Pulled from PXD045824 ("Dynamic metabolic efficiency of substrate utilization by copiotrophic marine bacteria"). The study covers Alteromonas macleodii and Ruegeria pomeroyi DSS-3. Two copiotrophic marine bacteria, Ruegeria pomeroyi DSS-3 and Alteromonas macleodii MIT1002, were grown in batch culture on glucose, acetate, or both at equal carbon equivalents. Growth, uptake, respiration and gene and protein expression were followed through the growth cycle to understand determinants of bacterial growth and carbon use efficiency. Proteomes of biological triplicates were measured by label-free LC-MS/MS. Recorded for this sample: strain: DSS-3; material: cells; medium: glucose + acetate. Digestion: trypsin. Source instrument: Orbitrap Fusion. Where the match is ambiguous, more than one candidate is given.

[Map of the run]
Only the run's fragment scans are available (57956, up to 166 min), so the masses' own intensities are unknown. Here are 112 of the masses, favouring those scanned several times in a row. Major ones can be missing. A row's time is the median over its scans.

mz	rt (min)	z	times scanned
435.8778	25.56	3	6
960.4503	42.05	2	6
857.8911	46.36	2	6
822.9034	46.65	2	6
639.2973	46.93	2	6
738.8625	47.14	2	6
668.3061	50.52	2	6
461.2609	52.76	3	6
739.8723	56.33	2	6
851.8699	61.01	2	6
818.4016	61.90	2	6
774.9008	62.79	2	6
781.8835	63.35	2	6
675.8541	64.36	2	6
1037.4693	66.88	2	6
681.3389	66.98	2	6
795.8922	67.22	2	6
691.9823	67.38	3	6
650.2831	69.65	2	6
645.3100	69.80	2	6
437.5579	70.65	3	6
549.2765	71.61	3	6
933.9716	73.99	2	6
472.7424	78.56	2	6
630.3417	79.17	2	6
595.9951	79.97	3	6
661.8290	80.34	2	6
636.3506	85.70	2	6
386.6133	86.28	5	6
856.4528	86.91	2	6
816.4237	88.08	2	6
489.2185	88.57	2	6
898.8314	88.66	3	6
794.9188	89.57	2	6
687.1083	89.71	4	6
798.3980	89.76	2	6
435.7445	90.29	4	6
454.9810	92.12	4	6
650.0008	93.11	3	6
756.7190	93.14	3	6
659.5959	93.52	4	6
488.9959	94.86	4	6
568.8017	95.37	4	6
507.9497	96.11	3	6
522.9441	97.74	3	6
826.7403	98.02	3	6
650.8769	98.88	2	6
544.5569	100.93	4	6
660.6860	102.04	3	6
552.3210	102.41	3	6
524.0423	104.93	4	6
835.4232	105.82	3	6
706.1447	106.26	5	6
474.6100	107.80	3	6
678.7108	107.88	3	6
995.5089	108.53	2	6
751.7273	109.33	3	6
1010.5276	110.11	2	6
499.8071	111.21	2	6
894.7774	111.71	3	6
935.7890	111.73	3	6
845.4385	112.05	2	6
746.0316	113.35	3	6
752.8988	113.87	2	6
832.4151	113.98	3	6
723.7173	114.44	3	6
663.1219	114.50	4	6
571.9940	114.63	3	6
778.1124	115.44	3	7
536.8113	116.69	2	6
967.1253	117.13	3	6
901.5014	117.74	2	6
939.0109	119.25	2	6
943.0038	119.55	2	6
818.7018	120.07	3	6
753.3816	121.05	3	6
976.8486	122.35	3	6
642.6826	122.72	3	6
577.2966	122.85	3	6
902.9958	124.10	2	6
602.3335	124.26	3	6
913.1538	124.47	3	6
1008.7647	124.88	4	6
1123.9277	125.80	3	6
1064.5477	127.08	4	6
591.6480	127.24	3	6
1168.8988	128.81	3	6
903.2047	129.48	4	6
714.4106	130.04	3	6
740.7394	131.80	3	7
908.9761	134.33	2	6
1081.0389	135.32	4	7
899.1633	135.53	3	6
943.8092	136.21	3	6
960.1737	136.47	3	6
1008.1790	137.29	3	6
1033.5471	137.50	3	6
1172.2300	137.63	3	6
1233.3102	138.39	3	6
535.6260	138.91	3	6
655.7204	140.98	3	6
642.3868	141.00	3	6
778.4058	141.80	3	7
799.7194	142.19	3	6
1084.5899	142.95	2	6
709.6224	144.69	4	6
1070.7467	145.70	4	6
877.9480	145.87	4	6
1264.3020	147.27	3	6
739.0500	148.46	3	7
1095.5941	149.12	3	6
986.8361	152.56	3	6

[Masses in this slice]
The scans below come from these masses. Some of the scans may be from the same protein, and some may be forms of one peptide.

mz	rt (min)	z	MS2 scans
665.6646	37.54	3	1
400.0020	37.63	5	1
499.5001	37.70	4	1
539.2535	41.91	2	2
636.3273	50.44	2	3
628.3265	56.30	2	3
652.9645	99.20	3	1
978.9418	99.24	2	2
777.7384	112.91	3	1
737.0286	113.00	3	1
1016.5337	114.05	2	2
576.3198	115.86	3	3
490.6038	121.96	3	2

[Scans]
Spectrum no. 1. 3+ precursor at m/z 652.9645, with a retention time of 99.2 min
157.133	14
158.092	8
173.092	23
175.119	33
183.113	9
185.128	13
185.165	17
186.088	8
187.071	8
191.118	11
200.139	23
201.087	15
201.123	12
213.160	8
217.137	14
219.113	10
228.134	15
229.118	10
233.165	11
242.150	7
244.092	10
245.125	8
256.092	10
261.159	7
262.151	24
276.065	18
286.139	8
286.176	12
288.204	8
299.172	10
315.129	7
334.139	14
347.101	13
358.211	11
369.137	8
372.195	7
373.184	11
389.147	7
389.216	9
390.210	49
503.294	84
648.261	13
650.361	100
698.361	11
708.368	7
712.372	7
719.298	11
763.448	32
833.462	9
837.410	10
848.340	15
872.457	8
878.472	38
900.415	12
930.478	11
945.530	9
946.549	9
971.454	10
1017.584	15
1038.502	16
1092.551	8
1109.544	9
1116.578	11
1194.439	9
Matched peaks: 175.119 [y1 +R]; 262.151 [y2 +S]; 390.210 [y3 +Q]; 503.294 [y4 +L]; 650.361 [y5 +F]; 763.448 [y6 +L]; 878.472 [y7 +D]; 1038.502 [y8 +C[+57.0215]]; 1109.544 [y9 +A]; 219.113 [b2 +FA]; 334.139 [b3 +D]; 648.261 [b6 +QGE]; 719.298 [b7 +A]; 848.340 [b8 +E]; 1194.439 [b11 +AC[+57.0215]D]; 158.092 [y1-17]; 245.125 [y2-17]; 372.195 [y3-18]; 373.184 [y3-17]; 191.118 [a2]; 173.092 [internal EA-28]; 186.088 [internal QG]; 187.071 [internal AD]; 201.087 [internal EA]; 201.123 [internal DL-28]; 229.118 [internal DL]; 233.165 [internal LF-28]; 242.150 [internal LQ]; 244.092 [internal DQ]; 261.159 [internal LF]; 276.065 [internal C[+57.0215]D]; 315.129 [internal ADQ]; 347.101 [internal AC[+57.0215]D]; 389.147 [internal C[+57.0215]DL]; 389.216 [internal FLQ]
Possible identities: {"FADQGEAEAC[+57.0215]DLFLQSR": "99%"}

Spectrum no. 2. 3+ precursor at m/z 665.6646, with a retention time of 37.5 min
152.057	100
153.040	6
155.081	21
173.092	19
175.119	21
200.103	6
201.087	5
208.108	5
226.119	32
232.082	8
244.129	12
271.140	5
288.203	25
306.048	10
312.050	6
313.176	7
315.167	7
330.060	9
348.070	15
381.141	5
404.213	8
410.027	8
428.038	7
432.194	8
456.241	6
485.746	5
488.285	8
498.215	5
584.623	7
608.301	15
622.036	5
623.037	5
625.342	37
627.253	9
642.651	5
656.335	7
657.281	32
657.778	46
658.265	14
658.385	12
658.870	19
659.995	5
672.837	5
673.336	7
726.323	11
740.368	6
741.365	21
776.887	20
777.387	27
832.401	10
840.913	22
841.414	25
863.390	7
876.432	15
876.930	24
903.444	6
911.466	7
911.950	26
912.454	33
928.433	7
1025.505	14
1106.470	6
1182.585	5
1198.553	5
Matched peaks: 175.119 [y1 +R]; 288.203 [y2 +L]; 488.285 [y4 +AE]; 625.342 [y5 +H]; 313.176 [y5(2+)]; 740.368 [y6 +D]; 841.414 [y7 +T]; 1025.505 [y9 +PS]; 672.837 [y11(2+) +RY]; 741.365 [y12(2+) +H]; 776.887 [y13(2+) +A]; 840.913 [y14(2+) +Q]; 876.432 [y15(2+) +A]; 584.623 [y15(3+)]; 911.950 [y16(2+) +A]; 608.301 [y16(3+)]; 173.092 [b2 +AT]; 244.129 [b3 +A]; 315.167 [b4 +A]; 404.213 [b8(2+)]; 485.746 [b9(2+) +Y]; 832.401 [y14-17(2+)]; 903.444 [y16-17(2+)]; 155.081 [b2-18]; 226.119 [b3-18]; 659.995 [parent-17(3+)]; 200.103 [internal AQ]; 201.087 [internal AE]; 271.140 [internal AAQ]; 673.336 [y11(2+) M+1]; 777.387 [y13(2+) M+1]; 876.930 [y15(2+) M+1]; 912.454 [y16(2+) M+1]
Possible identities: {"ATAAQAHRYPSTDHAELR": "99%"}
Probable co-eluting peptide: QPDGAHVEYC[+57.0215]R, charge 2, m/z 666.29; its peaks: 498.215 [y3]; 627.253 [y4]; 726.323 [y5]; 1106.470 [y9]

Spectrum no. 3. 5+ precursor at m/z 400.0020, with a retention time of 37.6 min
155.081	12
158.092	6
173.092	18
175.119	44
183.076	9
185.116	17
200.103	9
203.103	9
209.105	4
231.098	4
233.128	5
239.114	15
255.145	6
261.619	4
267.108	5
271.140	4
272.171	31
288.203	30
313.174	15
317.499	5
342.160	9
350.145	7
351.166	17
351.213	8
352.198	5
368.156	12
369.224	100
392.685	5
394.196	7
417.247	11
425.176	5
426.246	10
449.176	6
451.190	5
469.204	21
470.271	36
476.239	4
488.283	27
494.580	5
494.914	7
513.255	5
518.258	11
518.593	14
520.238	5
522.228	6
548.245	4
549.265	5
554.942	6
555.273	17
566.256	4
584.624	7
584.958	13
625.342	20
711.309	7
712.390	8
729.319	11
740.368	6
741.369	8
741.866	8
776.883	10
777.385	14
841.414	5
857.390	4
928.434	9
Matched peaks: 175.119 [y1 +R]; 288.203 [y2 +L]; 417.247 [y3 +E]; 488.283 [y4 +A]; 625.342 [y5 +H]; 313.174 [y5(2+)]; 740.368 [y6 +D]; 841.414 [y7 +T]; 513.255 [y9(2+) +PS]; 741.369 [y12(2+) +HRY]; 494.580 [y12(3+)]; 776.883 [y13(2+) +A]; 518.258 [y13(3+)]; 584.624 [y15(3+) +AQ]; 173.092 [b2 +AT]; 158.092 [y1-17]; 470.271 [y4-18]; 155.081 [b2-18]; 271.140 [internal AAQ]; 425.176 [internal TDHA]; 494.914 [y12(3+) M+1]; 518.593 [y13(3+) M+1]; 584.958 [y15(3+) M+1]; 741.866 [y12(2+) M+1]; 777.385 [y13(2+) M+1]
Possible identities: {"ATAAQAHRYPSTDHAELR with an M+1 precursor": "99%"}

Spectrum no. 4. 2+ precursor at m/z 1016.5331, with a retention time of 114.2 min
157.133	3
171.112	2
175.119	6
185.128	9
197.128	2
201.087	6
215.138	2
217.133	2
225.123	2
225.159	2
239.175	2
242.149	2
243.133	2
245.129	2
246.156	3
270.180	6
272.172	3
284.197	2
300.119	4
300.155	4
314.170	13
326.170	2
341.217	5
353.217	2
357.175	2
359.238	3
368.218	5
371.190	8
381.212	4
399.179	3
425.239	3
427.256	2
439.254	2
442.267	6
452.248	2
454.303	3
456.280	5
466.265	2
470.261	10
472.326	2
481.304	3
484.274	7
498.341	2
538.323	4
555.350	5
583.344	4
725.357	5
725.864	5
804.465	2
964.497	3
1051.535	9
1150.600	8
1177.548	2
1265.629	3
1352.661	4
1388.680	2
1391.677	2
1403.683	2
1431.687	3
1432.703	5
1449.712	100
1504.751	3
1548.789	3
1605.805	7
Matched peaks: 175.119 [y1 +R]; 246.156 [y2 +A]; 359.238 [y3 +L]; 472.326 [y4 +I]; 804.465 [y7 +ANF]; 964.497 [y8 +C[+57.0215]]; 1051.535 [y9 +S]; 1150.600 [y10 +V]; 1265.629 [y11 +D]; 1352.661 [y12 +S]; 1449.712 [y13 +P]; 725.357 [y13(2+)]; 1548.789 [y14 +V]; 1605.805 [y15 +G]; 185.128 [b2 +LA]; 314.170 [b3 +E]; 427.256 [b4 +L]; 484.274 [b5 +G]; 583.344 [b6 +V]; 466.265 [b5-18]; 157.133 [a2]; 456.280 [a5]; 555.350 [a6]; 171.112 [internal LG]; 197.128 [internal VP]; 201.087 [internal AE]; 215.138 [internal EL-28]; 225.123 [internal EL-18]; 243.133 [internal EL]; 270.180 [internal LGV]; 300.119 [internal PSD]; 300.155 [internal ELG]; 371.190 [internal AELG]; 725.864 [y13(2+) M+1]
Possible identities: {"LAELGVPSDVSC[+57.0215]ANFILAR": "99%"}

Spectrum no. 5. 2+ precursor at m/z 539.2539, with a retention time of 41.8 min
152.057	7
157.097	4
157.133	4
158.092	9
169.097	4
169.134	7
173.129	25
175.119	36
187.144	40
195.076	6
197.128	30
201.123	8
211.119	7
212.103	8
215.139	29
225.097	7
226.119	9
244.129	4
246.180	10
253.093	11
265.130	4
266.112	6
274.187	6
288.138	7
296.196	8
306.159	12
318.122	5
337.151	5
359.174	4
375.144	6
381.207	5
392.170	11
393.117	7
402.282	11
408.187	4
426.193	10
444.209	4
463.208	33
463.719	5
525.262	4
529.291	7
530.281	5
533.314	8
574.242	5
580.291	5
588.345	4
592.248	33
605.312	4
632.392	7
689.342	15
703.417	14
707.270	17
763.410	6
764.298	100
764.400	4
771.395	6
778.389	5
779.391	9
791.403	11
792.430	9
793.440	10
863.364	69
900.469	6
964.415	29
Matched peaks: 175.119 [y1 +R]; 392.170 [y3 +GC[+57.0215]]; 463.208 [y4 +A]; 592.248 [y5 +E]; 707.270 [y6 +D]; 764.298 [y7 +G]; 863.364 [y8 +V]; 964.415 [y9 +T]; 215.139 [b2 +IT]; 158.092 [y1-17]; 318.122 [y2-17]; 375.144 [y3-17]; 574.242 [y5-18]; 197.128 [b2-18]; 296.196 [b3-18]; 187.144 [a2]; 157.097 [internal VG]; 173.129 [internal TV-28]; 201.123 [internal TV]
Possible identities: {"ITVGDEAGC[+57.0215]R": "99%"}

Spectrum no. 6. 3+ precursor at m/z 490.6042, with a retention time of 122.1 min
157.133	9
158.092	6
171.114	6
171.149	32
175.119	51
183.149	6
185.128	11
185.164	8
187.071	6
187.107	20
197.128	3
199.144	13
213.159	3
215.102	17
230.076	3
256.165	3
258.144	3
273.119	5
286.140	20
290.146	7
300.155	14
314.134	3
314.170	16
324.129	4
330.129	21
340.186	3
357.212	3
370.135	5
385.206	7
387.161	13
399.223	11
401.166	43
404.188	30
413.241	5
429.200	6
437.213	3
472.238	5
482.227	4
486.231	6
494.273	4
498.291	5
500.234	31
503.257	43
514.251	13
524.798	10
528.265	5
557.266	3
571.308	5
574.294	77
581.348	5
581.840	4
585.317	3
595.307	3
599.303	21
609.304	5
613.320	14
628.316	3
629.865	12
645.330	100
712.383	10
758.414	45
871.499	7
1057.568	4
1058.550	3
Matched peaks: 175.119 [y1 +R]; 290.146 [y2 +D]; 404.188 [y3 +N]; 503.257 [y4 +V]; 574.294 [y5 +A]; 645.330 [y6 +A]; 758.414 [y7 +L]; 871.499 [y8 +I]; 1057.568 [y10 +DA]; 199.144 [b2 +VV]; 314.170 [b3 +D]; 413.241 [b4 +V]; 528.265 [b5 +D]; 599.303 [b6 +A]; 712.383 [b7 +I]; 158.092 [y1-17]; 273.119 [y2-17]; 387.161 [y3-17]; 486.231 [y4-17]; 557.266 [y5-17]; 171.149 [a2]; 571.308 [a6]; 157.133 [internal AI-28]; 171.114 [internal AV]; 185.128 [internal AI]; 187.071 [internal DA]; 187.107 [internal VD-28]; 215.102 [internal VD]; 230.076 [internal ND]; 256.165 [internal LAA]; 286.140 [internal VDA]; 300.155 [internal DAI]; 330.129 [internal DVD]; 399.223 [internal VDAI]; 401.166 [internal DVDA]; 429.200 [internal VDVD]
Possible identities: {"VVDVDAILAAVNDR": "99%"}

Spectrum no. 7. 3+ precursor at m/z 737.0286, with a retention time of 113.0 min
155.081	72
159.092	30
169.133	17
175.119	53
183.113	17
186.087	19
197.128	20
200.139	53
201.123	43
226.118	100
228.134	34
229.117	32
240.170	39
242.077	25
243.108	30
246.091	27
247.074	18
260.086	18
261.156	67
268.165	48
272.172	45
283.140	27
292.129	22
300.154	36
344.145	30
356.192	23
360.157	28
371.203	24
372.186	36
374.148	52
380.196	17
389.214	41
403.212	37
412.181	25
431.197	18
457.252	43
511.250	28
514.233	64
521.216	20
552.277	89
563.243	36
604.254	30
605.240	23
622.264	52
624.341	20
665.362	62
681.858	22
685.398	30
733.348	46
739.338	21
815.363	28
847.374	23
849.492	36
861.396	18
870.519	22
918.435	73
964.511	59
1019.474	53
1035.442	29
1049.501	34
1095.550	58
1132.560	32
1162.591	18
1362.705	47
Matched peaks: 261.156 [y3 +GGK]; 389.214 [y4 +Q]; 552.277 [y5 +Y]; 665.362 [y6 +L]; 849.492 [y8 +IA]; 964.511 [y9 +D]; 1095.550 [y10 +M]; 1362.705 [y13 +PGI]; 681.858 [y13(2+)]; 246.091 [b2 +MN]; 374.148 [b3 +Q]; 521.216 [b4 +F]; 622.264 [b5 +T]; 847.374 [b7 +PQ]; 371.203 [y4-18]; 372.186 [y4-17]; 604.254 [b5-18]; 605.240 [b5-17]; 243.108 [internal QGG]; 268.165 [internal PGI]; 283.140 [internal QPG]; 300.154 [internal DIA]; 360.157 [internal IMD]; 431.197 [internal MDIA]; 514.233 [internal PGIMD]
Possible identities: {"MNQFTPQPGIMDIALYQGGK": "99%"}

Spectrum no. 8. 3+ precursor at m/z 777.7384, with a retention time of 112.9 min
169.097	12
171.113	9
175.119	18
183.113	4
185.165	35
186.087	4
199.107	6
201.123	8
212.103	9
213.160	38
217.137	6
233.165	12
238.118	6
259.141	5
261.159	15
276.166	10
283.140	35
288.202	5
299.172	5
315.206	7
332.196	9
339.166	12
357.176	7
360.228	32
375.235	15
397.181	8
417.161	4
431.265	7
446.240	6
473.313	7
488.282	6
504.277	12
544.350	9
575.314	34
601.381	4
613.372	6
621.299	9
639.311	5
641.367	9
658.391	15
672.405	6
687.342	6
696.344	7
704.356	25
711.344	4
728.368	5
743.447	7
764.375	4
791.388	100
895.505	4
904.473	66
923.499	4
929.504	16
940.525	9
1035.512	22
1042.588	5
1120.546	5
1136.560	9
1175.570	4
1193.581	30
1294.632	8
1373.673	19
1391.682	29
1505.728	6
Matched peaks: 175.119 [y1 +R]; 276.166 [y2 +T]; 375.235 [y3 +V]; 504.277 [y4 +E]; 575.314 [y5 +A]; 704.356 [y6 +E]; 791.388 [y7 +S]; 904.473 [y8 +I]; 1035.512 [y9 +M]; 1136.560 [y10 +T]; 1193.581 [y11 +G]; 1294.632 [y12 +T]; 1391.682 [y13 +P]; 696.344 [y13(2+)]; 1505.728 [y14 +N]; 213.160 [b2 +LV]; 360.228 [b3 +F]; 473.313 [b4 +L]; 544.350 [b5 +A]; 658.391 [b6 +N]; 940.525 [b9 +PAN]; 259.141 [y2-17]; 1175.570 [y11-18]; 639.311 [y12-17(2+)]; 1373.673 [y13-18]; 641.367 [b6-17]; 923.499 [b9-17]; 185.165 [a2]; 169.097 [internal PA]; 171.113 [internal PT-28]; 183.113 [internal IS-18]; 186.087 [internal AN]; 199.107 [internal PT]; 201.123 [internal IS]; 212.103 [internal NP]; 233.165 [internal FL-28]; 261.159 [internal FL]; 283.140 [internal ANP]; 299.172 [internal LAN]; 332.196 [internal FLA]; 357.176 [internal PTGT]; 397.181 [internal NPAN]; 417.161 [internal SEAE]; 431.265 [internal VFLA]; 446.240 [internal FLAN]
Possible identities: {"LVFLANPANPTGTMISEAEVTR": "99%"}

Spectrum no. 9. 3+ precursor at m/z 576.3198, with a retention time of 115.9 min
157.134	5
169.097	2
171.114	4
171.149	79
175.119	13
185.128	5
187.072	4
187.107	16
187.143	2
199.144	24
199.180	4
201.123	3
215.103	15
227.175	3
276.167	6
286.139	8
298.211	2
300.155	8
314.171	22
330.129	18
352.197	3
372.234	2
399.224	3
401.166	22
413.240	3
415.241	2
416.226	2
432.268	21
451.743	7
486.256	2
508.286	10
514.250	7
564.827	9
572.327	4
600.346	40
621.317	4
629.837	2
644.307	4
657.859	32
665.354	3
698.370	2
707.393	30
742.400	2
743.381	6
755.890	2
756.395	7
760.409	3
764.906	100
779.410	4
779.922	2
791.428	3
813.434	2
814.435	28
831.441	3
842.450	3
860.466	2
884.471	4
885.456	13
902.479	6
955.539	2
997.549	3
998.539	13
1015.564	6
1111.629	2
Relative to scan 6, this peptide measures about 257.15 Da heavier. The peaks in common include that scan's b2, b3, b4 and y1. Shifted by that mass: scan 6's y4 to 760.409 (y6 here), y5 to 831.441 (y7 here), y6 to 902.479 (y8 here), y7 to 1015.564 (y9 here).
Matched peaks: 175.119 [y1 +R]; 276.167 [y2 +T]; 432.268 [y3 +R]; 760.409 [y6 +VND]; 831.441 [y7 +A]; 416.226 [y7(2+)]; 902.479 [y8 +A]; 451.743 [y8(2+)]; 1015.564 [y9 +L]; 508.286 [y9(2+)]; 564.827 [y10(2+) +I]; 600.346 [y11(2+) +A]; 657.859 [y12(2+) +D]; 707.393 [y13(2+) +V]; 764.906 [y14(2+) +D]; 814.435 [y15(2+) +V]; 199.144 [b2 +VV]; 314.171 [b3 +D]; 413.240 [b4 +V]; 415.241 [y3-17]; 644.307 [y5-17]; 742.400 [y6-18]; 743.381 [y6-17]; 813.434 [y7-18]; 884.471 [y8-18]; 885.456 [y8-17]; 997.549 [y9-18]; 998.539 [y9-17]; 1111.629 [y10-17]; 756.395 [y14-17(2+)]; 171.149 [a2]; 157.134 [internal AI-28]; 171.114 [internal AV]; 185.128 [internal AI]; 187.072 [internal DA]; 187.107 [internal VD-28]; 199.180 [internal IL-28]; 215.103 [internal VD]; 227.175 [internal IL]; 286.139 [internal VDA]; 298.211 [internal AIL]; 300.155 [internal DAI]; 330.129 [internal DVD]; 399.224 [internal VDAI]; 401.166 [internal DVDA]
Possible identities: {"VVDVDAILAAVNDRTR": "99%"}

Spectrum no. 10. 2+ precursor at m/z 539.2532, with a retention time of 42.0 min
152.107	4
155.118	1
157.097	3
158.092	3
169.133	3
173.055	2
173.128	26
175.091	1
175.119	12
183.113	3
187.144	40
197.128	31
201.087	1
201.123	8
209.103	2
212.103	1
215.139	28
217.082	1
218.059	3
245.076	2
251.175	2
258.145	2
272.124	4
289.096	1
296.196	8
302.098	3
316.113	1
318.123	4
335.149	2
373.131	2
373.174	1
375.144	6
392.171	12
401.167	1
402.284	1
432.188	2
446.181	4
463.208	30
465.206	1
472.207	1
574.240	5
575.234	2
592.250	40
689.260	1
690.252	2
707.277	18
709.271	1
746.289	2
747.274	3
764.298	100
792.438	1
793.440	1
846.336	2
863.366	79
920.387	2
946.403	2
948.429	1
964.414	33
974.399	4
Same precursor as scan 5 and at about the same time. The peaks in common include that scan's y1, y3, y4, y5, y6, y7, y8 and y9.
Matched peaks: 175.119 [y1 +R]; 335.149 [y2 +C[+57.0215]]; 392.171 [y3 +G]; 463.208 [y4 +A]; 592.250 [y5 +E]; 707.277 [y6 +D]; 764.298 [y7 +G]; 863.366 [y8 +V]; 432.188 [y8(2+)]; 964.414 [y9 +T]; 215.139 [b2 +IT]; 158.092 [y1-17]; 318.123 [y2-17]; 375.144 [y3-17]; 446.181 [y4-17]; 574.240 [y5-18]; 689.260 [y6-18]; 690.252 [y6-17]; 746.289 [y7-18]; 747.274 [y7-17]; 846.336 [y8-17]; 946.403 [y9-18]; 197.128 [b2-18]; 296.196 [b3-18]; 187.144 [a2]; 157.097 [internal VG]; 173.055 [internal GD]; 173.128 [internal TV-28]; 183.113 [internal TV-18]; 201.087 [internal EA]; 201.123 [internal TV]; 217.082 [internal DE-28]; 218.059 [internal GC[+57.0215]]; 245.076 [internal DE]; 258.145 [internal TVG]; 272.124 [internal VGD]; 289.096 [internal AGC[+57.0215]]; 302.098 [internal GDE]; 316.113 [internal DEA]; 373.174 [internal TVGD]; 401.167 [internal VGDE]
Possible identities: {"ITVGDEAGC[+57.0215]R": "99%"}

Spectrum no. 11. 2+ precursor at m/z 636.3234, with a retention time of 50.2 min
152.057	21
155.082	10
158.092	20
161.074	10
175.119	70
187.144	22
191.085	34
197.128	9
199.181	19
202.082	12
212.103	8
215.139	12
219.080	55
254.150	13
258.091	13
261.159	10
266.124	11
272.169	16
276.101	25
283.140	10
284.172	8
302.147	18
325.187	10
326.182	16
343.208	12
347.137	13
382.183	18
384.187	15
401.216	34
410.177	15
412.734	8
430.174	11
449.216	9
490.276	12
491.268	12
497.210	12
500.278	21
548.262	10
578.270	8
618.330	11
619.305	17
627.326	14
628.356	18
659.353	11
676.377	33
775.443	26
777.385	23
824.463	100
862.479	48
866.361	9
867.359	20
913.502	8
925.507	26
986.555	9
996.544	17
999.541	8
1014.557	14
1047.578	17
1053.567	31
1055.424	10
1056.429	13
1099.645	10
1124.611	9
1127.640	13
Matched peaks: 175.119 [y1 +R]; 401.216 [y3 +PE]; 500.278 [y4 +V]; 824.463 [y7 +PVQ]; 412.734 [y7(2+)]; 925.507 [y8 +T]; 996.544 [y9 +A]; 1053.567 [y10 +G]; 1124.611 [y11 +A]; 219.080 [b2 +M[+15.9949]A]; 276.101 [b3 +G]; 347.137 [b4 +A]; 158.092 [y1-17]; 384.187 [y3-17]; 155.082 [b2-64]; 212.103 [b3-64]; 258.091 [b3-18]; 283.140 [b4-64]; 430.174 [b5-18]; 191.085 [a2]; 197.128 [internal PV]; 325.187 [internal PVQ]
Possible identities: {"M[+15.9949]AGATPVQVPER": "99%"}
Probable co-eluting peptide: SGGAHSVSVFPAR, charge 2, m/z 636.33; its peaks: 202.082 [b3]; 343.208 [y3]; 410.177 [b5]; 490.276 [y4]; 497.210 [b6]; 676.377 [y6]; 775.443 [y7]; 862.479 [y8]; 999.541 [y9]

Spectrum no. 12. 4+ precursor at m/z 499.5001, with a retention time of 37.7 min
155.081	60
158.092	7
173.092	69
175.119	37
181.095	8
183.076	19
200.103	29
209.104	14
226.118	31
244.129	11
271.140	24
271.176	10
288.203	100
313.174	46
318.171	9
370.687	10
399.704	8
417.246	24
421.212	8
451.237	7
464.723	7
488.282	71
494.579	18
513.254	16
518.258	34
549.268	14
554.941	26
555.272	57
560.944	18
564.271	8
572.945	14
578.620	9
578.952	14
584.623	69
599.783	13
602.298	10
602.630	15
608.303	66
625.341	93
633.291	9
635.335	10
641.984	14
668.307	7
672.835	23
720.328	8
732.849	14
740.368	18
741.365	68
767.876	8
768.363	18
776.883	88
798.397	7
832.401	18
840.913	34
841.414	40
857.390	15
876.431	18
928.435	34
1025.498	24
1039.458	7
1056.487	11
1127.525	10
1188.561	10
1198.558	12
The same neutral mass as scan 2, in a different charge state and at about the same time. Shared peaks include scan 2's y9, y11(2+), y12(2+), y13(2+), y14(2+), y15(2+), y15(3+) and y16(3+).
Matched peaks: 175.119 [y1 +R]; 288.203 [y2 +L]; 417.246 [y3 +E]; 488.282 [y4 +A]; 625.341 [y5 +H]; 313.174 [y5(2+)]; 740.368 [y6 +D]; 370.687 [y6(2+)]; 841.414 [y7 +T]; 421.212 [y7(2+)]; 464.723 [y8(2+) +S]; 1025.498 [y9 +P]; 513.254 [y9(2+)]; 1188.561 [y10 +Y]; 672.835 [y11(2+) +R]; 741.365 [y12(2+) +H]; 494.579 [y12(3+)]; 776.883 [y13(2+) +A]; 518.258 [y13(3+)]; 840.913 [y14(2+) +Q]; 560.944 [y14(3+)]; 876.431 [y15(2+) +A]; 584.623 [y15(3+)]; 608.303 [y16(3+) +A]; 641.984 [y17(3+) +T]; 173.092 [b2 +AT]; 244.129 [b3 +A]; 158.092 [y1-17]; 271.176 [y2-17]; 732.849 [y12-17(2+)]; 767.876 [y13-18(2+)]; 768.363 [y13-17(2+)]; 832.401 [y14-17(2+)]; 155.081 [b2-18]; 226.118 [b3-18]; 200.103 [internal AQ]; 209.104 [internal AH]; 271.140 [internal AAQ]
Possible identities: {"ATAAQAHRYPSTDHAELR": "99%"}

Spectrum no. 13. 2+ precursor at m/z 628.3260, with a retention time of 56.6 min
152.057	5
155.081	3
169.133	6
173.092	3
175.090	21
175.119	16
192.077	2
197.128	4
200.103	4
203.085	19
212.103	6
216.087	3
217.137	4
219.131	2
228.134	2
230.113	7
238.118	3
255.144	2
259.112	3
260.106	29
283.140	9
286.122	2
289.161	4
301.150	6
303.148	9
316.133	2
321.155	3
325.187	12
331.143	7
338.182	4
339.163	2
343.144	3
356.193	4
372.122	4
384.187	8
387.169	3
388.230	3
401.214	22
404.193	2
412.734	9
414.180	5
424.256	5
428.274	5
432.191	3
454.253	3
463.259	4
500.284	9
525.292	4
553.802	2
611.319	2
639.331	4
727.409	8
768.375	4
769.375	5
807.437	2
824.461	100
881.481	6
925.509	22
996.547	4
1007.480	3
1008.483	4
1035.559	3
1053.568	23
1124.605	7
Relative to scan 11, the neutral mass is about 15.99 Da lighter. Shared peaks include scan 11's y3, y4, y7, y7(2+), y8, y9, y10 and y11. Moved by the same mass: that scan's b2 to 203.085, b3 to 260.106, b4 to 331.143.
Matched peaks: 175.119 [y1 +R]; 401.214 [y3 +PE]; 500.284 [y4 +V]; 727.409 [y6 +VQ]; 824.461 [y7 +P]; 412.734 [y7(2+)]; 925.509 [y8 +T]; 463.259 [y8(2+)]; 996.547 [y9 +A]; 1053.568 [y10 +G]; 1124.605 [y11 +A]; 203.085 [b2 +MA]; 260.106 [b3 +G]; 331.143 [b4 +A]; 432.191 [b5 +T]; 384.187 [y3-17]; 611.319 [y5-17]; 807.437 [y7-17]; 454.253 [y8-18(2+)]; 1035.559 [y10-18]; 553.802 [y11-18(2+)]; 414.180 [b5-18]; 175.090 [a2]; 303.148 [a4]; 404.193 [a5]; 155.081 [internal AT-18]; 169.133 [internal PV-28]; 173.092 [internal AT]; 197.128 [internal PV]; 200.103 [internal AGA]; 212.103 [internal GAT-18]; 228.134 [internal VQ]; 230.113 [internal GAT]; 301.150 [internal AGAT]; 325.187 [internal PVQ]; 424.256 [internal PVQV]
Possible identities: {"MAGATPVQVPER": "99%"}

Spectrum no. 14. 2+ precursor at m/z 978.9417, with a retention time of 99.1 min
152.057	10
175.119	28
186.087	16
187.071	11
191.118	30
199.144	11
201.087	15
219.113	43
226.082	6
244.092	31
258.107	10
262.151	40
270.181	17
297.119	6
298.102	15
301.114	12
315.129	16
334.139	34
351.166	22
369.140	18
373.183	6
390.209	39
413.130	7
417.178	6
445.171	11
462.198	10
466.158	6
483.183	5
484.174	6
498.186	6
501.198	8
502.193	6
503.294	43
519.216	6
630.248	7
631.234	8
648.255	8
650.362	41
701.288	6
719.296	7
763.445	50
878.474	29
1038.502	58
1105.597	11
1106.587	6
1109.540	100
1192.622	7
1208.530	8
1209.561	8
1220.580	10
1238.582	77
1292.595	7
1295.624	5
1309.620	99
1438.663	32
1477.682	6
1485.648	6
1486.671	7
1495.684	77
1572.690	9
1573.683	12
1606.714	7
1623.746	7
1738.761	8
The same neutral mass as scan 1, in a different charge state and at about the same time. The peaks in common include that scan's y2, y3, y4, y5, y6, y7, y8 and y9.
Matched peaks: 175.119 [y1 +R]; 262.151 [y2 +S]; 390.209 [y3 +Q]; 503.294 [y4 +L]; 650.362 [y5 +F]; 763.445 [y6 +L]; 878.474 [y7 +D]; 1038.502 [y8 +C[+57.0215]]; 1109.540 [y9 +A]; 1238.582 [y10 +E]; 1309.620 [y11 +A]; 1438.663 [y12 +E]; 1495.684 [y13 +G]; 1623.746 [y14 +Q]; 1738.761 [y15 +D]; 219.113 [b2 +FA]; 334.139 [b3 +D]; 462.198 [b4 +Q]; 519.216 [b5 +G]; 648.255 [b6 +E]; 719.296 [b7 +A]; 373.183 [y3-17]; 1220.580 [y10-18]; 1292.595 [y11-17]; 1477.682 [y13-18]; 1606.714 [y14-17]; 445.171 [b4-17]; 502.193 [b5-17]; 630.248 [b6-18]; 631.234 [b6-17]; 701.288 [b7-18]; 191.118 [a2]; 186.087 [internal QG]; 187.071 [internal AD]; 201.087 [internal EA]; 244.092 [internal DQ]; 258.107 [internal GEA]; 301.114 [internal DQG]; 315.129 [internal ADQ]
Possible identities: {"FADQGEAEAC[+57.0215]DLFLQSR": "99%"}

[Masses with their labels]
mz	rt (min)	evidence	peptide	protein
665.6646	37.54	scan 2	ATAAQAHRYPSTDHAELR	hisC
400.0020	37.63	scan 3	ATAAQAHRYPSTDHAELR with an M+1 precursor	hisC
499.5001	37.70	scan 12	ATAAQAHRYPSTDHAELR	hisC
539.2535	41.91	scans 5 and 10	ITVGDEAGC[+57.0215]R	hisC
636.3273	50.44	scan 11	M[+15.9949]AGATPVQVPER	hisC
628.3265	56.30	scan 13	MAGATPVQVPER	hisC
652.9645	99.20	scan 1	FADQGEAEAC[+57.0215]DLFLQSR	hisC
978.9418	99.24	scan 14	FADQGEAEAC[+57.0215]DLFLQSR	hisC
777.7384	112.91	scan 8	LVFLANPANPTGTMISEAEVTR	hisC
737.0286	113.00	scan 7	MNQFTPQPGIMDIALYQGGK	hisC
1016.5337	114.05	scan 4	LAELGVPSDVSC[+57.0215]ANFILAR	hisC
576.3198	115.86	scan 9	VVDVDAILAAVNDRTR	hisC
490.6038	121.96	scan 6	VVDVDAILAAVNDR	hisC

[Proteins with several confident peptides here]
- Scans 1, 2, 3, 4, 5, 6, 7, 8, 9, 10, 11, 12, 13 and 14: 9 peptides of Histidinol-phosphate aminotransferase (hisC, Q5LNM6). These scans cover residues 1-20, 51-68, 122-133, 136-173, 285-320 and 338-347 of its 361 residues.